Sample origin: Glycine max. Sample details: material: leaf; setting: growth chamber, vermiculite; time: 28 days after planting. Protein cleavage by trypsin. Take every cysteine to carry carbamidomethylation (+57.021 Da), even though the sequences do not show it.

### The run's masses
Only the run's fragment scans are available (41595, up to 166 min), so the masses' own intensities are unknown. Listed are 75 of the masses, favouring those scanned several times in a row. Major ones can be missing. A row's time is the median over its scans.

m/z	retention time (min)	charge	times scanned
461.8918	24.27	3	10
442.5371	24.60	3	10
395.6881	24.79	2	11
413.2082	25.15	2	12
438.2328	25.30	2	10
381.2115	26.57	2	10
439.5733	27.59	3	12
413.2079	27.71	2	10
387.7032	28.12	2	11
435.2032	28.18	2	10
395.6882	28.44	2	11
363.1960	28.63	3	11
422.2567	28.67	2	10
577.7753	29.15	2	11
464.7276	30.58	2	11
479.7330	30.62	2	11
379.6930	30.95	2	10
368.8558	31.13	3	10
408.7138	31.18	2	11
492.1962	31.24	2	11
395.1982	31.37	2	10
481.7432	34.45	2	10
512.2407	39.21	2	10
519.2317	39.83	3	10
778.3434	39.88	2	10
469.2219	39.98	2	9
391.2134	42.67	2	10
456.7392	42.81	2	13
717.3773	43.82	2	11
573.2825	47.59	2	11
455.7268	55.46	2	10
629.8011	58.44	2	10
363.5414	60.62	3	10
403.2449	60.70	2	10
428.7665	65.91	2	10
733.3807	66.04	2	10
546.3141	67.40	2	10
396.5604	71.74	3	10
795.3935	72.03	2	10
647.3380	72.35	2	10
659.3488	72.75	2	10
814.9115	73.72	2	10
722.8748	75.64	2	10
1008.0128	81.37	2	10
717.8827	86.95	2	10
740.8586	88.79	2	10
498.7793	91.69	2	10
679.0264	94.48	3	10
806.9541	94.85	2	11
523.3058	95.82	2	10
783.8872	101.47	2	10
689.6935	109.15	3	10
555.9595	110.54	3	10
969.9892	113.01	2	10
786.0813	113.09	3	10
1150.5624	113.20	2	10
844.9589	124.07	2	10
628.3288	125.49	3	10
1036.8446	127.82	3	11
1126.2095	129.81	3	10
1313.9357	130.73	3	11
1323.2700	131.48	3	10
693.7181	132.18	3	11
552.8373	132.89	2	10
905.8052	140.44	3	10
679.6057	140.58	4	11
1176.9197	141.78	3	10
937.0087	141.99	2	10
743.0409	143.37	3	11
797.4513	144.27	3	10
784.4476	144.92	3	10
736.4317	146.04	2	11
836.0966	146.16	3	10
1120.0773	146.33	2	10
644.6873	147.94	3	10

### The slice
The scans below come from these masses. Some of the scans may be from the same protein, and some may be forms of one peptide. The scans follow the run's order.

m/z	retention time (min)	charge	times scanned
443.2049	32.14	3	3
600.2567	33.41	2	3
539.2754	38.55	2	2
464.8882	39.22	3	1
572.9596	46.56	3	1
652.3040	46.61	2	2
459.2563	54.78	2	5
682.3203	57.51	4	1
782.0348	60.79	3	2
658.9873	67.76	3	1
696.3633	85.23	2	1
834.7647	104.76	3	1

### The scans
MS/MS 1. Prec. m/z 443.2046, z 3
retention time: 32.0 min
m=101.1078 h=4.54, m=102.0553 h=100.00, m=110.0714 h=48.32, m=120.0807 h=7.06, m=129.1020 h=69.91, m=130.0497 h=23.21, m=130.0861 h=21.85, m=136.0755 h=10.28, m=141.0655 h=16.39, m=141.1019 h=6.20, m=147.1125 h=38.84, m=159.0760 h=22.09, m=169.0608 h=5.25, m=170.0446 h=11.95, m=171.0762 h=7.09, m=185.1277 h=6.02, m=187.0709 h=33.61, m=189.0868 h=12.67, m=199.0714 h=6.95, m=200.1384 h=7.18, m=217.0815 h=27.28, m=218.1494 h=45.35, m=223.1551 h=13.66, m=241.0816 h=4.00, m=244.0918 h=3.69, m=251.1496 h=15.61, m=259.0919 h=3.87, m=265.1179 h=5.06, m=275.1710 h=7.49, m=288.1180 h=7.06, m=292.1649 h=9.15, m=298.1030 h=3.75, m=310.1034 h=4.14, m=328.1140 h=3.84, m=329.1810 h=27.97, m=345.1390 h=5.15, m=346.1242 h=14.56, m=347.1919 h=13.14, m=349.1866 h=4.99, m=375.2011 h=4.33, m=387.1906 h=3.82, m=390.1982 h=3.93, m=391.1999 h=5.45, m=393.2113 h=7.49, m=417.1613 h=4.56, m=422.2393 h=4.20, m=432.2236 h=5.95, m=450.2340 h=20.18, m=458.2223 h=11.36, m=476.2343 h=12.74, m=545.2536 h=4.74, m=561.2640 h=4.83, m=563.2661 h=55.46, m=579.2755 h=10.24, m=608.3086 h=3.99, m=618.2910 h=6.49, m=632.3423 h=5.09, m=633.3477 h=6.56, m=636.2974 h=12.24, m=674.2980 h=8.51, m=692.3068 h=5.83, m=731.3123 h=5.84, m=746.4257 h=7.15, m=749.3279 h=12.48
Labelled peaks: y1 = 147.1125 | y2 = 218.1494 | y3 = 347.1919 | y4 = 476.2343 | y5 = 563.2661 | y6 = 692.3068 | y7 = 749.3279 | b2 = 292.1649 | b3 = 393.2113 | b4 = 450.2340 | b5 = 579.2755 | b6 = 636.2974 | y1-H2O = 129.1020 | y1-NH3 = 130.0861 | y2-H2O = 200.1384 | y3-H2O = 329.1810 | y4-H2O = 458.2223 | y5-H2O = 545.2536 | y6-H2O = 674.2980 | y7-H2O = 731.3123 | b3-H2O = 375.2011 | b4-H2O = 432.2236 | b5-H2O = 561.2640 | b6-H2O = 618.2910 | a1 = 101.1078 | a4 = 422.2393 | internal GEG = 244.0918 | internal TGE = 288.1180 | internal ESE-H2O = 328.1140 | internal TGEG = 345.1390 | internal ESE = 346.1242 | internal SEEA = 417.1613 | imm E = 102.0553 | imm Y = 136.0755
Peptide: KYTGEGESEEAK
Confidence: confident
From: Fructose-bisphosphate aldolase (LOC100775844, I1LPX6)

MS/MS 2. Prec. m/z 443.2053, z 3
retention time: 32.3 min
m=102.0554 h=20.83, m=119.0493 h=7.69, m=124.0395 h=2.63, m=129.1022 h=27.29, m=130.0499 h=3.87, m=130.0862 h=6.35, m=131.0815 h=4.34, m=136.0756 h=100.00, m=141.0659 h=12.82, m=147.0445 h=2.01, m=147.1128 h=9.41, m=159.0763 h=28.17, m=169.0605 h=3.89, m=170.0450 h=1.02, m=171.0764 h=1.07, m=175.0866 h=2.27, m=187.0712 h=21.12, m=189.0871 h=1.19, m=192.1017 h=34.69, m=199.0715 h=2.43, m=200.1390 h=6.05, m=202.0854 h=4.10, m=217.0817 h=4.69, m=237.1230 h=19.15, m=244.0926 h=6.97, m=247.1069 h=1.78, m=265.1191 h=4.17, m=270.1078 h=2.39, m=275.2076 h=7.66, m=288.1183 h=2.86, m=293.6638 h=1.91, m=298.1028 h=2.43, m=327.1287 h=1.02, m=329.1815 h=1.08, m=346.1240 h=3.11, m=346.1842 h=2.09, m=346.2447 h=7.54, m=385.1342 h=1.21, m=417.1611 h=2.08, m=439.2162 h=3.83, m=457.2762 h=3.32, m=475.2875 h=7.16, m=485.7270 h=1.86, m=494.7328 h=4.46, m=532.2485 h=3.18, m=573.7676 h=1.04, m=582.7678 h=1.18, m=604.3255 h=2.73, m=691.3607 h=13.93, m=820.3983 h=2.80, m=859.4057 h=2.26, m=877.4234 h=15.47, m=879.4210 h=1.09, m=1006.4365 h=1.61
Labelled peaks: y1 = 147.1128 | y2 = 275.2076 | y3 = 346.2447 | y4 = 475.2875 | y5 = 604.3255 | y6 = 691.3607 | y6++ = 346.1842 | y7 = 820.3983 | y8 = 877.4234 | y8++ = 439.2162 | y10++ = 532.2485 | y11++ = 582.7678 | b2 = 265.1191 | y1-H2O = 129.1022 | y1-NH3 = 130.0862 | y4-H2O = 457.2762 | y5-H2O++ = 293.6638 | y9-H2O++ = 494.7328 | y11-H2O++ = 573.7676 | b2-H2O = 247.1069 | a2 = 237.1230 | internal TG-CO = 131.0815 | internal TG-H2O = 141.0659 | internal TG = 159.0763 | internal GE-H2O = 169.0605 | internal GE = 187.0712 | internal ES-CO = 189.0871 | internal ES-H2O = 199.0715 | internal AK = 200.1390 | internal ES = 217.0817 | internal GEG = 244.0926 | internal TGE-H2O = 270.1078 | internal TGE = 288.1183 | internal EAK = 329.1815 | internal ESE = 346.1240 | internal SEEA = 417.1611 | imm E = 102.0554 | imm Y = 136.0756
Peptide: YTGEGESEEAKK
Confidence: confident
From: Fructose-bisphosphate aldolase (LOC100775844, I1LPX6)

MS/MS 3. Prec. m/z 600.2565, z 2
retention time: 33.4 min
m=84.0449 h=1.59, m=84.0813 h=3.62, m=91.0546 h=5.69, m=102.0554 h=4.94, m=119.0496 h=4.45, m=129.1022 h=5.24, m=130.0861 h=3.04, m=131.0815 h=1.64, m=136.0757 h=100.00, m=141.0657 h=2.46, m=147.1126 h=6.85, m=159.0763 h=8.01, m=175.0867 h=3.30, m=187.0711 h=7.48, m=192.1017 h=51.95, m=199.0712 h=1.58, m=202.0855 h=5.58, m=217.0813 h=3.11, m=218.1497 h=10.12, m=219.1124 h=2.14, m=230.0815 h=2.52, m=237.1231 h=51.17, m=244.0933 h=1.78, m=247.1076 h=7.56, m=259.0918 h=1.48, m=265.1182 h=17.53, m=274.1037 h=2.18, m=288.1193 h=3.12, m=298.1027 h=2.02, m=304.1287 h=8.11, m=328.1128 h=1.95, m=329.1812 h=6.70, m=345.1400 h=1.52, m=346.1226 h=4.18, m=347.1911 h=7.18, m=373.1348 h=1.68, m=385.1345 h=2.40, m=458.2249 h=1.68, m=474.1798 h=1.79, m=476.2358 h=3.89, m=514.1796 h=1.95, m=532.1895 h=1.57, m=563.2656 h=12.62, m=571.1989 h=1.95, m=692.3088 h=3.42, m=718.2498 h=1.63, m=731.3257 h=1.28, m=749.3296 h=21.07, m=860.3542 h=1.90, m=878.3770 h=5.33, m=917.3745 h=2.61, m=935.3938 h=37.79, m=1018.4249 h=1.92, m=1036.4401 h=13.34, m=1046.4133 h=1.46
Relative to scan 1, the neutral mass is about 128.09 Da lighter. Shared peaks include that scan's y1, y2, y3, y4, y5, y6 and y7. Shifted by that mass: scan 1's b3 to 265.1182 (b2 here).
Labelled peaks: y1 = 147.1126 | y2 = 218.1497 | y3 = 347.1911 | y4 = 476.2358 | y5 = 563.2656 | y6 = 692.3088 | y7 = 749.3296 | y8 = 878.3770 | y9 = 935.3938 | y10 = 1036.4401 | b2 = 265.1182 | y1-H2O = 129.1022 | y1-NH3 = 130.0861 | y3-H2O = 329.1812 | y4-H2O = 458.2249 | y7-H2O = 731.3257 | y8-H2O = 860.3542 | y9-H2O = 917.3745 | y10-H2O = 1018.4249 | b2-H2O = 247.1076 | b3-H2O = 304.1287 | a2 = 237.1231 | internal TG-CO = 131.0815 | internal TG-H2O = 141.0657 | internal TG = 159.0763 | internal GE = 187.0711 | internal ES-H2O = 199.0712 | internal ES = 217.0813 | internal GEG = 244.0933 | internal EE = 259.0918 | internal GES = 274.1037 | internal TGE = 288.1193 | internal ESE-H2O = 328.1128 | internal TGEG = 345.1400 | internal ESE = 346.1226 | internal GEGE = 373.1348 | imm E-H2O = 84.0449 | imm K-NH3 = 84.0813 | imm E = 102.0554 | imm Y = 136.0757
Peptide: YTGEGESEEAK
Confidence: confident
From: Fructose-bisphosphate aldolase (LOC100775844, I1LPX6)

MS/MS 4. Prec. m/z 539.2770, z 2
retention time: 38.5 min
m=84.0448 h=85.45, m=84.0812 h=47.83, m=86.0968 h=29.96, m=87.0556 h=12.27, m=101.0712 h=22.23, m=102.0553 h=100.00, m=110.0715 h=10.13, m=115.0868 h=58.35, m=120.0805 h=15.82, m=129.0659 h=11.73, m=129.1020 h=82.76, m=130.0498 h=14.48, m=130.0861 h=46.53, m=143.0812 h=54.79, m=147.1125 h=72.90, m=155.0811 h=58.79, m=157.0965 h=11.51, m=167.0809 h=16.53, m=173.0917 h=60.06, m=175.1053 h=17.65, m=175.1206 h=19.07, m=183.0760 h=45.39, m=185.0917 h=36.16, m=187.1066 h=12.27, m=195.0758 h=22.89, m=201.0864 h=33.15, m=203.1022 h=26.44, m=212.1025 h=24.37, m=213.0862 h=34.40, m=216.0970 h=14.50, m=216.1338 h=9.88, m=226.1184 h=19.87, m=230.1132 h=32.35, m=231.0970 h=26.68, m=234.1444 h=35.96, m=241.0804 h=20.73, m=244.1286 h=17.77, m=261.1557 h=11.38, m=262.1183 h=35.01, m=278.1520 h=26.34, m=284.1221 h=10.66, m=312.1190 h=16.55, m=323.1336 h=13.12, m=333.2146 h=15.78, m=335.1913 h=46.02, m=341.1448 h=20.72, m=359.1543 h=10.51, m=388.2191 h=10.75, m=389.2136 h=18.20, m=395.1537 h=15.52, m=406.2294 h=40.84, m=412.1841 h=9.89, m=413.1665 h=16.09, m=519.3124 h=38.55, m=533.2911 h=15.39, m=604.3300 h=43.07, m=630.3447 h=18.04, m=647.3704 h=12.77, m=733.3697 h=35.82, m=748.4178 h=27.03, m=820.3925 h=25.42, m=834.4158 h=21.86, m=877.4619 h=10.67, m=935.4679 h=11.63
Labelled peaks: y1 = 147.1125 | y3 = 333.2146 | y5 = 533.2911 | y6 = 604.3300 | y7 = 733.3697 | y8 = 834.4158 | y9 = 935.4679 | b2 = 143.0812 | b3 = 244.1286 | y1-H2O = 129.1020 | y1-NH3 = 130.0861 | b3-H2O = 226.1184 | a2 = 115.0868 | a3 = 216.1338 | internal AAES = 359.1543 | imm E-H2O = 84.0448 | imm K-NH3 = 84.0812 | imm E = 102.0553
Peptide: AATTEAAESVK
Confidence: probable
From: Uncharacterized protein (LOC100776005, K7N2G0)
Further peaks fit a co-eluting peptide: EAETQLATSK (2+, m/z 539.27): b2 = 201.0864 | y2 = 234.1444 | y3 = 335.1913 | y4 = 406.2294 | y5 = 519.3124 | y6 = 647.3704 | y7 = 748.4178 | y8 = 877.4619

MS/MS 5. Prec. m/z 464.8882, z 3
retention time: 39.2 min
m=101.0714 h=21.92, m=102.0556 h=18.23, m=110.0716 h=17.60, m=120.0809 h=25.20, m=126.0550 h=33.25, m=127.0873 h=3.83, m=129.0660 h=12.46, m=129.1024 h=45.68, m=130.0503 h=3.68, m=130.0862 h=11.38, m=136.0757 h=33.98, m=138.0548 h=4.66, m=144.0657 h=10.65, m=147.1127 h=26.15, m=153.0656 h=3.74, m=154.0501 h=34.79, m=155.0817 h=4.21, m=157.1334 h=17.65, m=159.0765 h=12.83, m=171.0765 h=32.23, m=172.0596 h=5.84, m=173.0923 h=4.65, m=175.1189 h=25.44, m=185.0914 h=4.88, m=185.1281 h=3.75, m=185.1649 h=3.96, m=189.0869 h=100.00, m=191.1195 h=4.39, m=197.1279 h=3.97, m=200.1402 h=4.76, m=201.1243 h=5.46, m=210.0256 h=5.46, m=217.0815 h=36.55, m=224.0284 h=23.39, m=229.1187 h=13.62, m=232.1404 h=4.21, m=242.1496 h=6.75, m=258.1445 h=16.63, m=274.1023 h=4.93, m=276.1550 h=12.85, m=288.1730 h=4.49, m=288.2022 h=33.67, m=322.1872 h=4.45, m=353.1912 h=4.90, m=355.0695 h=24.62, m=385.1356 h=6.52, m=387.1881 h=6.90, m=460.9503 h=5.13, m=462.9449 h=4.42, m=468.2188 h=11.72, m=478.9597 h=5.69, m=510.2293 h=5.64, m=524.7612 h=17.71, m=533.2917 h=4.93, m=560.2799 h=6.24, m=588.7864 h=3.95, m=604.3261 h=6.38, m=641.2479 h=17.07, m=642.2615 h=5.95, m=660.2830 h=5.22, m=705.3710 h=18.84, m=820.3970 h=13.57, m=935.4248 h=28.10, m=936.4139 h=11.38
Labelled peaks: y1 = 147.1127 | y2 = 276.1550 | y4 = 533.2917 | y5 = 604.3261 | y6 = 705.3710 | y6++ = 353.1912 | y7 = 820.3970 | y8 = 935.4248 | y8++ = 468.2188 | y9++ = 524.7612 | y10++ = 560.2799 | y11++ = 588.7864 | b2 = 217.0815 | b3 = 274.1023 | y1-H2O = 129.1024 | y1-NH3 = 130.0862 | y2-H2O = 258.1445 | y3-H2O = 387.1881 | a2 = 189.0869 | internal GAL = 242.1496 | imm E = 102.0556
Peptide: SEGALDDTAKEEK
Confidence: confident
From: Uncharacterized protein (LOC100776005, K7N2G0)

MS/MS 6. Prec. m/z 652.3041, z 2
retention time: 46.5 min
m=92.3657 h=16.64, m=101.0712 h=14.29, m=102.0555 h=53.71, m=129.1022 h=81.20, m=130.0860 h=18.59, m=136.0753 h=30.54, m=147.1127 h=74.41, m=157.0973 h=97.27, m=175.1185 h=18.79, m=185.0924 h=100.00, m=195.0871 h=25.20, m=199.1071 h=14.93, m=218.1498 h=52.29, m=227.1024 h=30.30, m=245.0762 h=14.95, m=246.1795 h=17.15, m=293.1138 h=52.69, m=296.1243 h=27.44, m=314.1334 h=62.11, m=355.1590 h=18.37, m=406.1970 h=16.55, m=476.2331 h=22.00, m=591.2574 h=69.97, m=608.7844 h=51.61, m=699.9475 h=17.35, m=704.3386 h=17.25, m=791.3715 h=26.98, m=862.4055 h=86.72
Labelled peaks: y1 = 147.1127 | y2 = 218.1498 | y4 = 476.2331 | y5 = 591.2574 | y6 = 704.3386 | y7 = 791.3715 | y8 = 862.4055 | y11++ = 608.7844 | b2 = 185.0924 | b3 = 314.1334 | y1-H2O = 129.1022 | y1-NH3 = 130.0860 | b3-H2O = 296.1243 | a2 = 157.0973 | internal PE-CO = 199.1071 | internal PE = 227.1024 | internal DE = 245.0762 | internal PEQ = 355.1590 | imm Q = 101.0712 | imm E = 102.0555
Peptide: SPEQASIDEEAK
Confidence: confident
From: Uncharacterized protein (LOC100776005, K7N2G0)

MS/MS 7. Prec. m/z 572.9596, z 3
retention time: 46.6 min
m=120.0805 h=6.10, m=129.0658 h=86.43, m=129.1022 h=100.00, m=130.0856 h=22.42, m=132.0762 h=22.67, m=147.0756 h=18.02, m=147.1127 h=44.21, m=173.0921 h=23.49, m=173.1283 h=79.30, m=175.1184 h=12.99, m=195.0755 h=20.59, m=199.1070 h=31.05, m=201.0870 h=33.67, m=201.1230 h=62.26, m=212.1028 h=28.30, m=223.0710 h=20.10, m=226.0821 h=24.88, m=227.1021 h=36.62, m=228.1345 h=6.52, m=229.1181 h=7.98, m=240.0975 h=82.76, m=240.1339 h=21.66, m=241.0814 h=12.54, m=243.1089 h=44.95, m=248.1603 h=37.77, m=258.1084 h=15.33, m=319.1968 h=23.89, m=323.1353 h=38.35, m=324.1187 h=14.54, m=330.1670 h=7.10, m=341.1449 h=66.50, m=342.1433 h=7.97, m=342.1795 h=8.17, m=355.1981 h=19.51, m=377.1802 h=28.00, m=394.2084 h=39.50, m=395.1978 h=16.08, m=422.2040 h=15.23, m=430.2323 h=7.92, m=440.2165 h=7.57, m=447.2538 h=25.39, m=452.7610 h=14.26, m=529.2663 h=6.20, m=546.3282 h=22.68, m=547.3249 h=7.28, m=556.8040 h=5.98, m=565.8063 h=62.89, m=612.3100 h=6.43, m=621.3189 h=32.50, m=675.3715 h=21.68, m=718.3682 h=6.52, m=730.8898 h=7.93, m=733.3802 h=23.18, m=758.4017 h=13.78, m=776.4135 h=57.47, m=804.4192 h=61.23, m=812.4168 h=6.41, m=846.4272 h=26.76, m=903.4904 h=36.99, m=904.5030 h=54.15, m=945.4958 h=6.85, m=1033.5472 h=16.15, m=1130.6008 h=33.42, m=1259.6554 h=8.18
Labelled peaks: y1 = 147.1127 | y2 = 248.1603 | y3 = 319.1968 | y4 = 447.2538 | y5 = 546.3282 | y6 = 675.3715 | y7 = 776.4135 | y8 = 904.5030 | y8++ = 452.7610 | y9 = 1033.5472 | y10 = 1130.6008 | y10++ = 565.8063 | y11 = 1259.6554 | b2 = 258.1084 | y1-H2O = 129.1022 | y1-NH3 = 130.0856 | y4-NH3 = 430.2323 | y7-H2O = 758.4017 | y10-H2O++ = 556.8040 | y11-H2O++ = 621.3189 | b2-H2O = 240.0975 | b2-NH3 = 241.0814 | b3-H2O = 341.1449 | b4-H2O = 440.2165 | internal TVE = 330.1670 | internal PEK = 355.1981
Peptide: EQTVEPEKTEVQATK
Confidence: confident
From: Uncharacterized protein (LOC100776005, K7N2G0)

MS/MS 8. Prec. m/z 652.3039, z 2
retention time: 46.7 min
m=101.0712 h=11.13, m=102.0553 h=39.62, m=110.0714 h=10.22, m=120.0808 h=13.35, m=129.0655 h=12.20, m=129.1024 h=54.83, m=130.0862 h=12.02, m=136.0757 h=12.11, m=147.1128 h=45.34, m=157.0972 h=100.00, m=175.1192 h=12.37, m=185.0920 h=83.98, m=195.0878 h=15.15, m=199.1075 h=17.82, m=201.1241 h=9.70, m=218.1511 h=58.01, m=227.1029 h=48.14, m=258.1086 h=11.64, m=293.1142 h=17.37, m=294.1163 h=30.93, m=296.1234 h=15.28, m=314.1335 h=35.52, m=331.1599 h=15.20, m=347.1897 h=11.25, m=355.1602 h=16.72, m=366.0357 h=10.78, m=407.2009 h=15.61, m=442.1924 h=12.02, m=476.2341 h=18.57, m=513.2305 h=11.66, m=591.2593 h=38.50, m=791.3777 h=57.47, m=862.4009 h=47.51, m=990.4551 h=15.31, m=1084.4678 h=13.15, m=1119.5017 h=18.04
Same precursor as scan 6 and at about the same time. The peaks in common include scan 6's b2, b3, y1, y2, y4, y5, y7 and y8.
Labelled peaks: y1 = 147.1128 | y2 = 218.1511 | y3 = 347.1897 | y4 = 476.2341 | y5 = 591.2593 | y7 = 791.3777 | y8 = 862.4009 | y10 = 1119.5017 | b2 = 185.0920 | b3 = 314.1335 | b4 = 442.1924 | b5 = 513.2305 | y1-H2O = 129.1024 | y1-NH3 = 130.0862 | y2-NH3 = 201.1241 | b3-H2O = 296.1234 | a2 = 157.0972 | internal PE-CO = 199.1075 | internal PE = 227.1029 | internal EQ = 258.1086 | internal PEQ = 355.1602 | imm Q = 101.0712 | imm E = 102.0553
Peptide: SPEQASIDEEAK
Confidence: confident
From: Uncharacterized protein (LOC100776005, K7N2G0)

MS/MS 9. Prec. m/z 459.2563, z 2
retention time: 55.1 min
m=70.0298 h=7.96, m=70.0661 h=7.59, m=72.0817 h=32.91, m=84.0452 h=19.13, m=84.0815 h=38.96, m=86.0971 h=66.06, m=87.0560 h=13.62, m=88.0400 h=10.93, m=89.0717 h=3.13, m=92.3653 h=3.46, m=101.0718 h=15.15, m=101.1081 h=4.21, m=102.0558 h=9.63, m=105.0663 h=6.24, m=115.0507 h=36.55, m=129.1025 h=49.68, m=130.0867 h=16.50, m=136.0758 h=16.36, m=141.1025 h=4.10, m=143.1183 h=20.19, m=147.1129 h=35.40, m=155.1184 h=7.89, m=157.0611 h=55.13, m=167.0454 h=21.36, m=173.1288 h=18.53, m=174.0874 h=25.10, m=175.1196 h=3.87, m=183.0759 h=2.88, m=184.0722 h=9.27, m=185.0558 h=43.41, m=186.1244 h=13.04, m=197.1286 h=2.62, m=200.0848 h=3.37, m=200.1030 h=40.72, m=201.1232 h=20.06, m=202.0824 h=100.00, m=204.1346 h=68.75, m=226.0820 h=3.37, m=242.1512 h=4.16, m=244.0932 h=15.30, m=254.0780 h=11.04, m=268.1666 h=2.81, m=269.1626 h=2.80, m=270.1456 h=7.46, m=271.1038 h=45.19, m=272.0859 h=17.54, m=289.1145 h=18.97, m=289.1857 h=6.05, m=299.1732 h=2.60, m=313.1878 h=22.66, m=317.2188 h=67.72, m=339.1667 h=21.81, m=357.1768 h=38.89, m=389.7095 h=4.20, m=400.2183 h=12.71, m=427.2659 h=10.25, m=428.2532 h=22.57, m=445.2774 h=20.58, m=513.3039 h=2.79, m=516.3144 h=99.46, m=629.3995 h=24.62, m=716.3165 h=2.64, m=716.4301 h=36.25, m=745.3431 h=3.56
Labelled peaks: y1 = 147.1129 | y2 = 204.1346 | y3 = 317.2188 | y4 = 445.2774 | y5 = 516.3144 | y6 = 629.3995 | y7 = 716.4301 | b2 = 202.0824 | b3 = 289.1145 | y1-H2O = 129.1025 | y1-NH3 = 130.0867 | y2-H2O = 186.1244 | y4-H2O = 427.2659 | y4-NH3 = 428.2532 | b2-H2O = 184.0722 | b2-NH3 = 185.0558 | b3-H2O = 271.1038 | b3-NH3 = 272.0859 | a2 = 174.0874 | internal SL-CO = 173.1288 | internal AQ = 200.1030 | internal SL = 201.1232 | internal QL = 242.1512 | internal QLG = 299.1732 | internal LAQ = 313.1878 | internal SLAQ = 400.2183 | imm Q-NH3 = 84.0452 | imm K-NH3 = 84.0815 | imm L/I = 86.0971 | imm N = 87.0560 | imm Q = 101.0718 | imm K = 101.1081
Peptide: SNSLAQLGK
Confidence: confident
From: Fructose-bisphosphate aldolase (LOC100775844, I1LPX6)

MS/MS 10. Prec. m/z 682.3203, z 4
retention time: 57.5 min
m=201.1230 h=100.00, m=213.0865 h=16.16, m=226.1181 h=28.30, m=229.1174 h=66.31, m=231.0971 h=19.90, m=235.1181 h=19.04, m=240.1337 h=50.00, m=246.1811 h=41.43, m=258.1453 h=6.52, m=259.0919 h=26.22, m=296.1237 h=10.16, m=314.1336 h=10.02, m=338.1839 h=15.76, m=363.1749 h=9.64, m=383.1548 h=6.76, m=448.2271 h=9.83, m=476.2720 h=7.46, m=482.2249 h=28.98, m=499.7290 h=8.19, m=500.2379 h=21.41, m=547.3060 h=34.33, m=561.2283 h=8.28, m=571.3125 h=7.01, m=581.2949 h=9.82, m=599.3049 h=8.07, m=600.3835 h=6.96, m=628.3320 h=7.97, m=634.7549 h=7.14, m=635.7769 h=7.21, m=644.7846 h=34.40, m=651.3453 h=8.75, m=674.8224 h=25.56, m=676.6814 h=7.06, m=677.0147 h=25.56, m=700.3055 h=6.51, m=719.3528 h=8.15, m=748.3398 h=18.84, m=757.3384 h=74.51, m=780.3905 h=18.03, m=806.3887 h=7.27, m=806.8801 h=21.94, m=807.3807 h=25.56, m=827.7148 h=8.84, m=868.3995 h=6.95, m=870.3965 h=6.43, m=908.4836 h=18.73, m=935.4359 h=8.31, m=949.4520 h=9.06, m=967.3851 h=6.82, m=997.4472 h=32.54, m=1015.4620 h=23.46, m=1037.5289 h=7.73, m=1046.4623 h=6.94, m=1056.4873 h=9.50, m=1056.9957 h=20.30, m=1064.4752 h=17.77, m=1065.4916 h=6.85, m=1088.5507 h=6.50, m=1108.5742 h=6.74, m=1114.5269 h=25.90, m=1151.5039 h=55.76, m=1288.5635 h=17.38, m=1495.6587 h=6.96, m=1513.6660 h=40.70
Labelled peaks: y2 = 246.1811 | y4 = 476.2720 | y5 = 547.3060 | y7 = 719.3528 | y8 = 806.3887 | y9 = 935.4359 | y10 = 1064.4752 | y11 = 1151.5039 | y12 = 1288.5635 | y12++ = 644.7846 | y14 = 1513.6660 | y14++ = 757.3384 | y15++ = 806.8801 | y20++ = 1056.4873 | b2 = 229.1174 | b9 = 1015.4620 | b10 = 1114.5269 | y10-H2O = 1046.4623 | y12-H2O++ = 635.7769 | y13-NH3++ = 700.3055 | y14-H2O = 1495.6587 | y14-H2O++ = 748.3398 | b9-H2O = 997.4472 | a2 = 201.1230 | internal PD = 213.0865 | internal PQ = 226.1181 | internal TE = 231.0971 | internal EK-H2O = 240.1337 | internal EK = 258.1453 | internal EE = 259.0919 | internal PDT-H2O = 296.1237 | internal PDT = 314.1336 | internal PQH = 363.1749 | internal PDTSV = 500.2379 | internal PDTSVV = 599.3049 | y15++ M+1 = 807.3807 | y20++ M+1 = 1056.9957
Peptide: VEEEKPDTSVVPQHSEESGDATEVK
Confidence: confident
From: Uncharacterized protein (LOC100776005, K7N2G0)

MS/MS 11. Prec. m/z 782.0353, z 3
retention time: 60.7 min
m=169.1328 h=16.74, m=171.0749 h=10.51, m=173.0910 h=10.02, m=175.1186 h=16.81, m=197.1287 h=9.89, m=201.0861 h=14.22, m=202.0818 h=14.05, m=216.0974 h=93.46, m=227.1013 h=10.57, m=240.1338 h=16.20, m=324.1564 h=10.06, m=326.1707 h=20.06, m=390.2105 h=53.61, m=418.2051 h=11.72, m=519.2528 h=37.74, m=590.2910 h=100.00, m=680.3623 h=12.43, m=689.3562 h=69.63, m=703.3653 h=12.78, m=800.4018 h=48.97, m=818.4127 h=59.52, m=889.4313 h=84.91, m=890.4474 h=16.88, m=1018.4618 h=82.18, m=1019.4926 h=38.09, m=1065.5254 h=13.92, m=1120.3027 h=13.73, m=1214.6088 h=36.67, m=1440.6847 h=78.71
Labelled peaks: y1 = 175.1186 | y3 = 390.2105 | y4 = 519.2528 | y5 = 590.2910 | y6 = 689.3562 | y7 = 818.4127 | y8 = 889.4313 | y9 = 1018.4618 | y11 = 1214.6088 | y13 = 1440.6847 | b2 = 216.0974 | y7-H2O = 800.4018 | internal PV-CO = 169.1328 | internal EA-CO = 173.0910 | internal PV = 197.1287 | internal EA = 201.0861 | internal NS = 202.0818 | internal PE = 227.1013 | internal PEP = 324.1564 | internal EPV = 326.1707
Peptide: TNNSETEKPEPVEAEVAESQR
Confidence: confident
From: Uncharacterized protein (LOC100776005, K7N2G0)

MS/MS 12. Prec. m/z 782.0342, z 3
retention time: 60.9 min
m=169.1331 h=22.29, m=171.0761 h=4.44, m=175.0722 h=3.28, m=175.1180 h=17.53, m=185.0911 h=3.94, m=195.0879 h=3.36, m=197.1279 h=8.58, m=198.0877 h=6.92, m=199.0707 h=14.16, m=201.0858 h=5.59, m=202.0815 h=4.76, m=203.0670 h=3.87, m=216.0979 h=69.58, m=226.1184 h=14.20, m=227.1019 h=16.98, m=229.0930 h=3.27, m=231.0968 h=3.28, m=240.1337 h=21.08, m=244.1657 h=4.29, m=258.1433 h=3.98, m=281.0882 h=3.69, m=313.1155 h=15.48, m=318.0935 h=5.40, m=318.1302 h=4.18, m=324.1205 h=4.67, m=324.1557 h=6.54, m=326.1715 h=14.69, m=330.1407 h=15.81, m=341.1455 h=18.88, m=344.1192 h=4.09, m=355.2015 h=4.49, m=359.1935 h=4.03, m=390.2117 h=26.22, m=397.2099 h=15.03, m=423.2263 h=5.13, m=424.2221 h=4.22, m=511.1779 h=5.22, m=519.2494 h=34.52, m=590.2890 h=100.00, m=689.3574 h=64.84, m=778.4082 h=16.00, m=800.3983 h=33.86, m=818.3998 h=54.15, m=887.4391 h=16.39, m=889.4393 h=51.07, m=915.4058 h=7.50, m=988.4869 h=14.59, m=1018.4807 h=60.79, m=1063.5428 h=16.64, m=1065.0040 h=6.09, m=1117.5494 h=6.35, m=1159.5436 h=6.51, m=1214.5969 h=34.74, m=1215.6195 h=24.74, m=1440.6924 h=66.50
Same precursor as scan 11 and at about the same time. The peaks in common include scan 11's y4, y5, y6, y7, y8, y9, y11 and y13.
Labelled peaks: y1 = 175.1180 | y3 = 390.2117 | y4 = 519.2494 | y5 = 590.2890 | y6 = 689.3574 | y7 = 818.3998 | y8 = 889.4393 | y9 = 1018.4807 | y10 = 1117.5494 | y11 = 1214.5969 | y13 = 1440.6924 | y19++ = 1065.0040 | b2 = 216.0979 | b3 = 330.1407 | b2-H2O = 198.0877 | b2-NH3 = 199.0707 | b3-NH3 = 313.1155 | internal PV-CO = 169.1331 | internal PV = 197.1279 | internal EA = 201.0858 | internal NS = 202.0815 | internal PE = 227.1019 | internal NN = 229.0930 | internal ET = 231.0968 | internal EK-H2O = 240.1337 | internal EK = 258.1433 | internal SET = 318.1302 | internal PEP = 324.1557 | internal EPV = 326.1715 | internal TEK = 359.1935 | internal PVEA = 397.2099 | internal PEPV = 423.2263
Peptide: TNNSETEKPEPVEAEVAESQR
Confidence: confident
From: Uncharacterized protein (LOC100776005, K7N2G0)

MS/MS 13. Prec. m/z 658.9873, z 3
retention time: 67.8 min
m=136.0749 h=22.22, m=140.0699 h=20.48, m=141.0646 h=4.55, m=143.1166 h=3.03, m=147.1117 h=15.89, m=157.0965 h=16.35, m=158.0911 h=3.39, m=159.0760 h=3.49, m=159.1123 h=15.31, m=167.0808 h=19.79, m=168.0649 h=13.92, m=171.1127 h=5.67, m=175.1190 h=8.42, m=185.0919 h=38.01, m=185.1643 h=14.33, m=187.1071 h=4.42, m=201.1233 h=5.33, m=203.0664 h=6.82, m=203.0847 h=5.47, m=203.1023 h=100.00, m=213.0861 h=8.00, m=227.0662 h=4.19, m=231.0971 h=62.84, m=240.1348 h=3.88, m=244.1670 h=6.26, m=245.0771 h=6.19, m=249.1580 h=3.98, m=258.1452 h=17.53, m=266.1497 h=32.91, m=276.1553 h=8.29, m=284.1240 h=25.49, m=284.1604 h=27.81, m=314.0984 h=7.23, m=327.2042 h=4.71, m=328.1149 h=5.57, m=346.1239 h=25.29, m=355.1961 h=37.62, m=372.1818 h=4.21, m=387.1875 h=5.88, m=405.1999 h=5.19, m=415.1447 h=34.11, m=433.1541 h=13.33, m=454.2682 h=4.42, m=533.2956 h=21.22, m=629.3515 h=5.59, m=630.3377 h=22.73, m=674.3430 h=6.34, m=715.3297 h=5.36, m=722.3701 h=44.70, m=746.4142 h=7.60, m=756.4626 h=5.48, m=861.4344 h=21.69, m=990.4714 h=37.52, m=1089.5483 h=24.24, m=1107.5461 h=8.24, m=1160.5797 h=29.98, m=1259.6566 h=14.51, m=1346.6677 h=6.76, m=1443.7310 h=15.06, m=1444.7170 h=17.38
Labelled peaks: y1 = 147.1117 | y2 = 276.1553 | y3 = 405.1999 | y3++ = 203.1023 | y4 = 533.2956 | y6 = 746.4142 | y7 = 861.4344 | y8 = 990.4714 | y9 = 1089.5483 | y10 = 1160.5797 | y11 = 1259.6566 | y11++ = 630.3377 | y12 = 1346.6677 | y13 = 1443.7310 | y13++ = 722.3701 | b2 = 231.0971 | b3 = 346.1239 | b4 = 433.1541 | y2-H2O = 258.1452 | y3-H2O = 387.1875 | b2-H2O = 213.0861 | b3-H2O = 328.1149 | b4-H2O = 415.1447 | internal VA-CO = 143.1166 | internal PS-CO = 157.0965 | internal SV-CO = 159.1123 | internal PS-H2O = 167.0808 | internal VA = 171.1127 | internal PS = 185.0919 | internal SV = 187.1071 | internal DS = 203.0664 | internal ED-H2O = 227.0662 | internal ED = 245.0771 | internal SVP-H2O = 266.1497 | internal SVP = 284.1604 | internal PSVA = 355.1961 | internal PSVAV = 454.2682
Peptide: TEDSVPSVAVEDNVKEEK
Confidence: confident
From: Uncharacterized protein (LOC100776005, K7N2G0)

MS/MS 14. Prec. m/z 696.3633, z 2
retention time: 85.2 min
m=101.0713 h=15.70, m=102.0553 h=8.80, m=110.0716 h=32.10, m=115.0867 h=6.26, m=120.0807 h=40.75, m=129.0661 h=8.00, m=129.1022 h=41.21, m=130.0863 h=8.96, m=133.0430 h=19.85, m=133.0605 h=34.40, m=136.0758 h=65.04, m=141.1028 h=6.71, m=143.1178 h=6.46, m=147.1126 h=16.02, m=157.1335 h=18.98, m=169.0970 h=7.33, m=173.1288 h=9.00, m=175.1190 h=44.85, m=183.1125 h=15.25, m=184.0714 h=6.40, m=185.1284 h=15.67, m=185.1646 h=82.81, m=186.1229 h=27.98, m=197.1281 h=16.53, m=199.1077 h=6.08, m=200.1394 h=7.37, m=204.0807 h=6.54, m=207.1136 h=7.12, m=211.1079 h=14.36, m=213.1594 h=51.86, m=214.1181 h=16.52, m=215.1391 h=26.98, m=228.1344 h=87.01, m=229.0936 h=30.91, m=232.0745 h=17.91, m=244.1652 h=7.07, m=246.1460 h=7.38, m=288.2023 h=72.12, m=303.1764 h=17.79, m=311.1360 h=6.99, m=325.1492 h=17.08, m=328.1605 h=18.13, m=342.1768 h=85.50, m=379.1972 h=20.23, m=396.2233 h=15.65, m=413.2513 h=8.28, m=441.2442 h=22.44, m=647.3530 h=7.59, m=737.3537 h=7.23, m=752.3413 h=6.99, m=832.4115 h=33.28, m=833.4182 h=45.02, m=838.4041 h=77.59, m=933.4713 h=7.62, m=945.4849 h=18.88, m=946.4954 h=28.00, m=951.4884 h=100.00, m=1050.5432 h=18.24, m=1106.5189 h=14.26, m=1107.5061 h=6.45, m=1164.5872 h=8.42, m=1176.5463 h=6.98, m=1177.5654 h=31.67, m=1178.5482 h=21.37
Labelled peaks: y1 = 175.1190 | y2 = 288.2023 | y7 = 838.4041 | y8 = 951.4884 | y10 = 1164.5872 | b2 = 228.1344 | b3 = 342.1768 | b4 = 441.2442 | y8-H2O = 933.4713 | b2-NH3 = 211.1079 | b3-NH3 = 325.1492 | a2 = 200.1394 | a4 = 413.2513 | internal VI-CO = 185.1646 | internal NV-CO = 186.1229 | internal VI = 213.1594 | internal NV = 214.1181 | internal NN = 229.0936 | internal NNV = 328.1605 | imm Y = 136.0758
Peptide: INNVIGTYNDLR
Confidence: probable
From: SET domain-containing protein (LOC100803319, A0A0R0GH45)

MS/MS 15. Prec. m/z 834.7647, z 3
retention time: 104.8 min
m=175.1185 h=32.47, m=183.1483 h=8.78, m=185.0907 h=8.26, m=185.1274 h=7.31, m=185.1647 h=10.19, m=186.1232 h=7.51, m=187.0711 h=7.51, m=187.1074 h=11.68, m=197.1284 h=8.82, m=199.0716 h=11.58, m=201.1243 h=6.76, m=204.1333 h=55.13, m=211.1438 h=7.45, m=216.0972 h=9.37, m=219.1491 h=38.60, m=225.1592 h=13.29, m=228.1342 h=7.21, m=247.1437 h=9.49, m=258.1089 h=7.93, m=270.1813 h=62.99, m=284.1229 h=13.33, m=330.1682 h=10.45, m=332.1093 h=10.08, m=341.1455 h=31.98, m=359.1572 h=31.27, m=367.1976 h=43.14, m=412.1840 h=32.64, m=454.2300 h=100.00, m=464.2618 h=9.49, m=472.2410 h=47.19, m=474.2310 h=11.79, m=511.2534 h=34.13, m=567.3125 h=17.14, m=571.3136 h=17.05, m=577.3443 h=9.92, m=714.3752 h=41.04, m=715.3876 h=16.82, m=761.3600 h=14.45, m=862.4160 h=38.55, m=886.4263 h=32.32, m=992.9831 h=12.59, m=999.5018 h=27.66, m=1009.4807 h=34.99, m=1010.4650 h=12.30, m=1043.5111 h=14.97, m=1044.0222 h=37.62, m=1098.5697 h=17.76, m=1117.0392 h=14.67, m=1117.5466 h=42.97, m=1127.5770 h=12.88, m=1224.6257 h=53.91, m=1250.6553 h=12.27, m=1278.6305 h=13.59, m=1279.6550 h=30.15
Labelled peaks: y2 = 204.1333 | y3 = 367.1976 | y4 = 454.2300 | y5 = 567.3125 | y6 = 714.3752 | y10 = 1127.5770 | y11 = 1224.6257 | y17++ = 992.9831 | y18++ = 1043.5111 | y19++ = 1117.0392 | b3 = 270.1813 | b11 = 1278.6305 | y2-H2O = 186.1232 | y2-NH3 = 187.1074 | b16-NH3++ = 886.4263 | a11 = 1250.6553 | internal PGE = 284.1229 | internal QPGE = 412.1840 | internal TTDR = 474.2310 | internal FISY = 511.2534
Peptide: GIVFTTDRPYQPGEQVFISYGK
Confidence: probable
From: SET domain-containing protein (LOC100803319, A0A0R0GH45)

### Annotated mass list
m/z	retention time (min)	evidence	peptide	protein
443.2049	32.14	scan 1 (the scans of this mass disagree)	KYTGEGESEEAK	Fructose-bisphosphate aldolase (I1LPX6)
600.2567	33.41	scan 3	YTGEGESEEAK	Fructose-bisphosphate aldolase (I1LPX6)
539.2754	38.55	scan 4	AATTEAAESVK	Uncharacterized protein (K7N2G0)
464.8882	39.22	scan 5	SEGALDDTAKEEK	Uncharacterized protein (K7N2G0)
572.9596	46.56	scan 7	EQTVEPEKTEVQATK	Uncharacterized protein (K7N2G0)
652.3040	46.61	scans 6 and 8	SPEQASIDEEAK	Uncharacterized protein (K7N2G0)
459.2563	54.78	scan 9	SNSLAQLGK	Fructose-bisphosphate aldolase (I1LPX6)
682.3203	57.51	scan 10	VEEEKPDTSVVPQHSEESGDATEVK	Uncharacterized protein (K7N2G0)
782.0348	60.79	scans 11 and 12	TNNSETEKPEPVEAEVAESQR	Uncharacterized protein (K7N2G0)
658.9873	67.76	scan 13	TEDSVPSVAVEDNVKEEK	Uncharacterized protein (K7N2G0)
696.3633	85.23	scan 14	INNVIGTYNDLR	SET domain-containing protein (A0A0R0GH45)
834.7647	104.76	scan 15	GIVFTTDRPYQPGEQVFISYGK	SET domain-containing protein (A0A0R0GH45)

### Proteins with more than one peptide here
- Scans 1, 2, 3 and 9: 4 peptides of Fructose-bisphosphate aldolase (LOC100775844, I1LPX6). These scans cover residues 369-389 of its 398 residues.
- Scans 4, 5, 6, 7, 8, 10, 11, 12 and 13: 7 peptides of Uncharacterized protein (LOC100776005, K7N2G0). These scans cover residues 146-163, 260-284, 298-318, 506-518, 575-586, 649-659 and 710-724 of its 787 residues.
- Scans 14 and 15: 2 peptides of SET domain-containing protein (LOC100803319, A0A0R0GH45). These scans cover residues 200-211 and 280-301 of its 499 residues.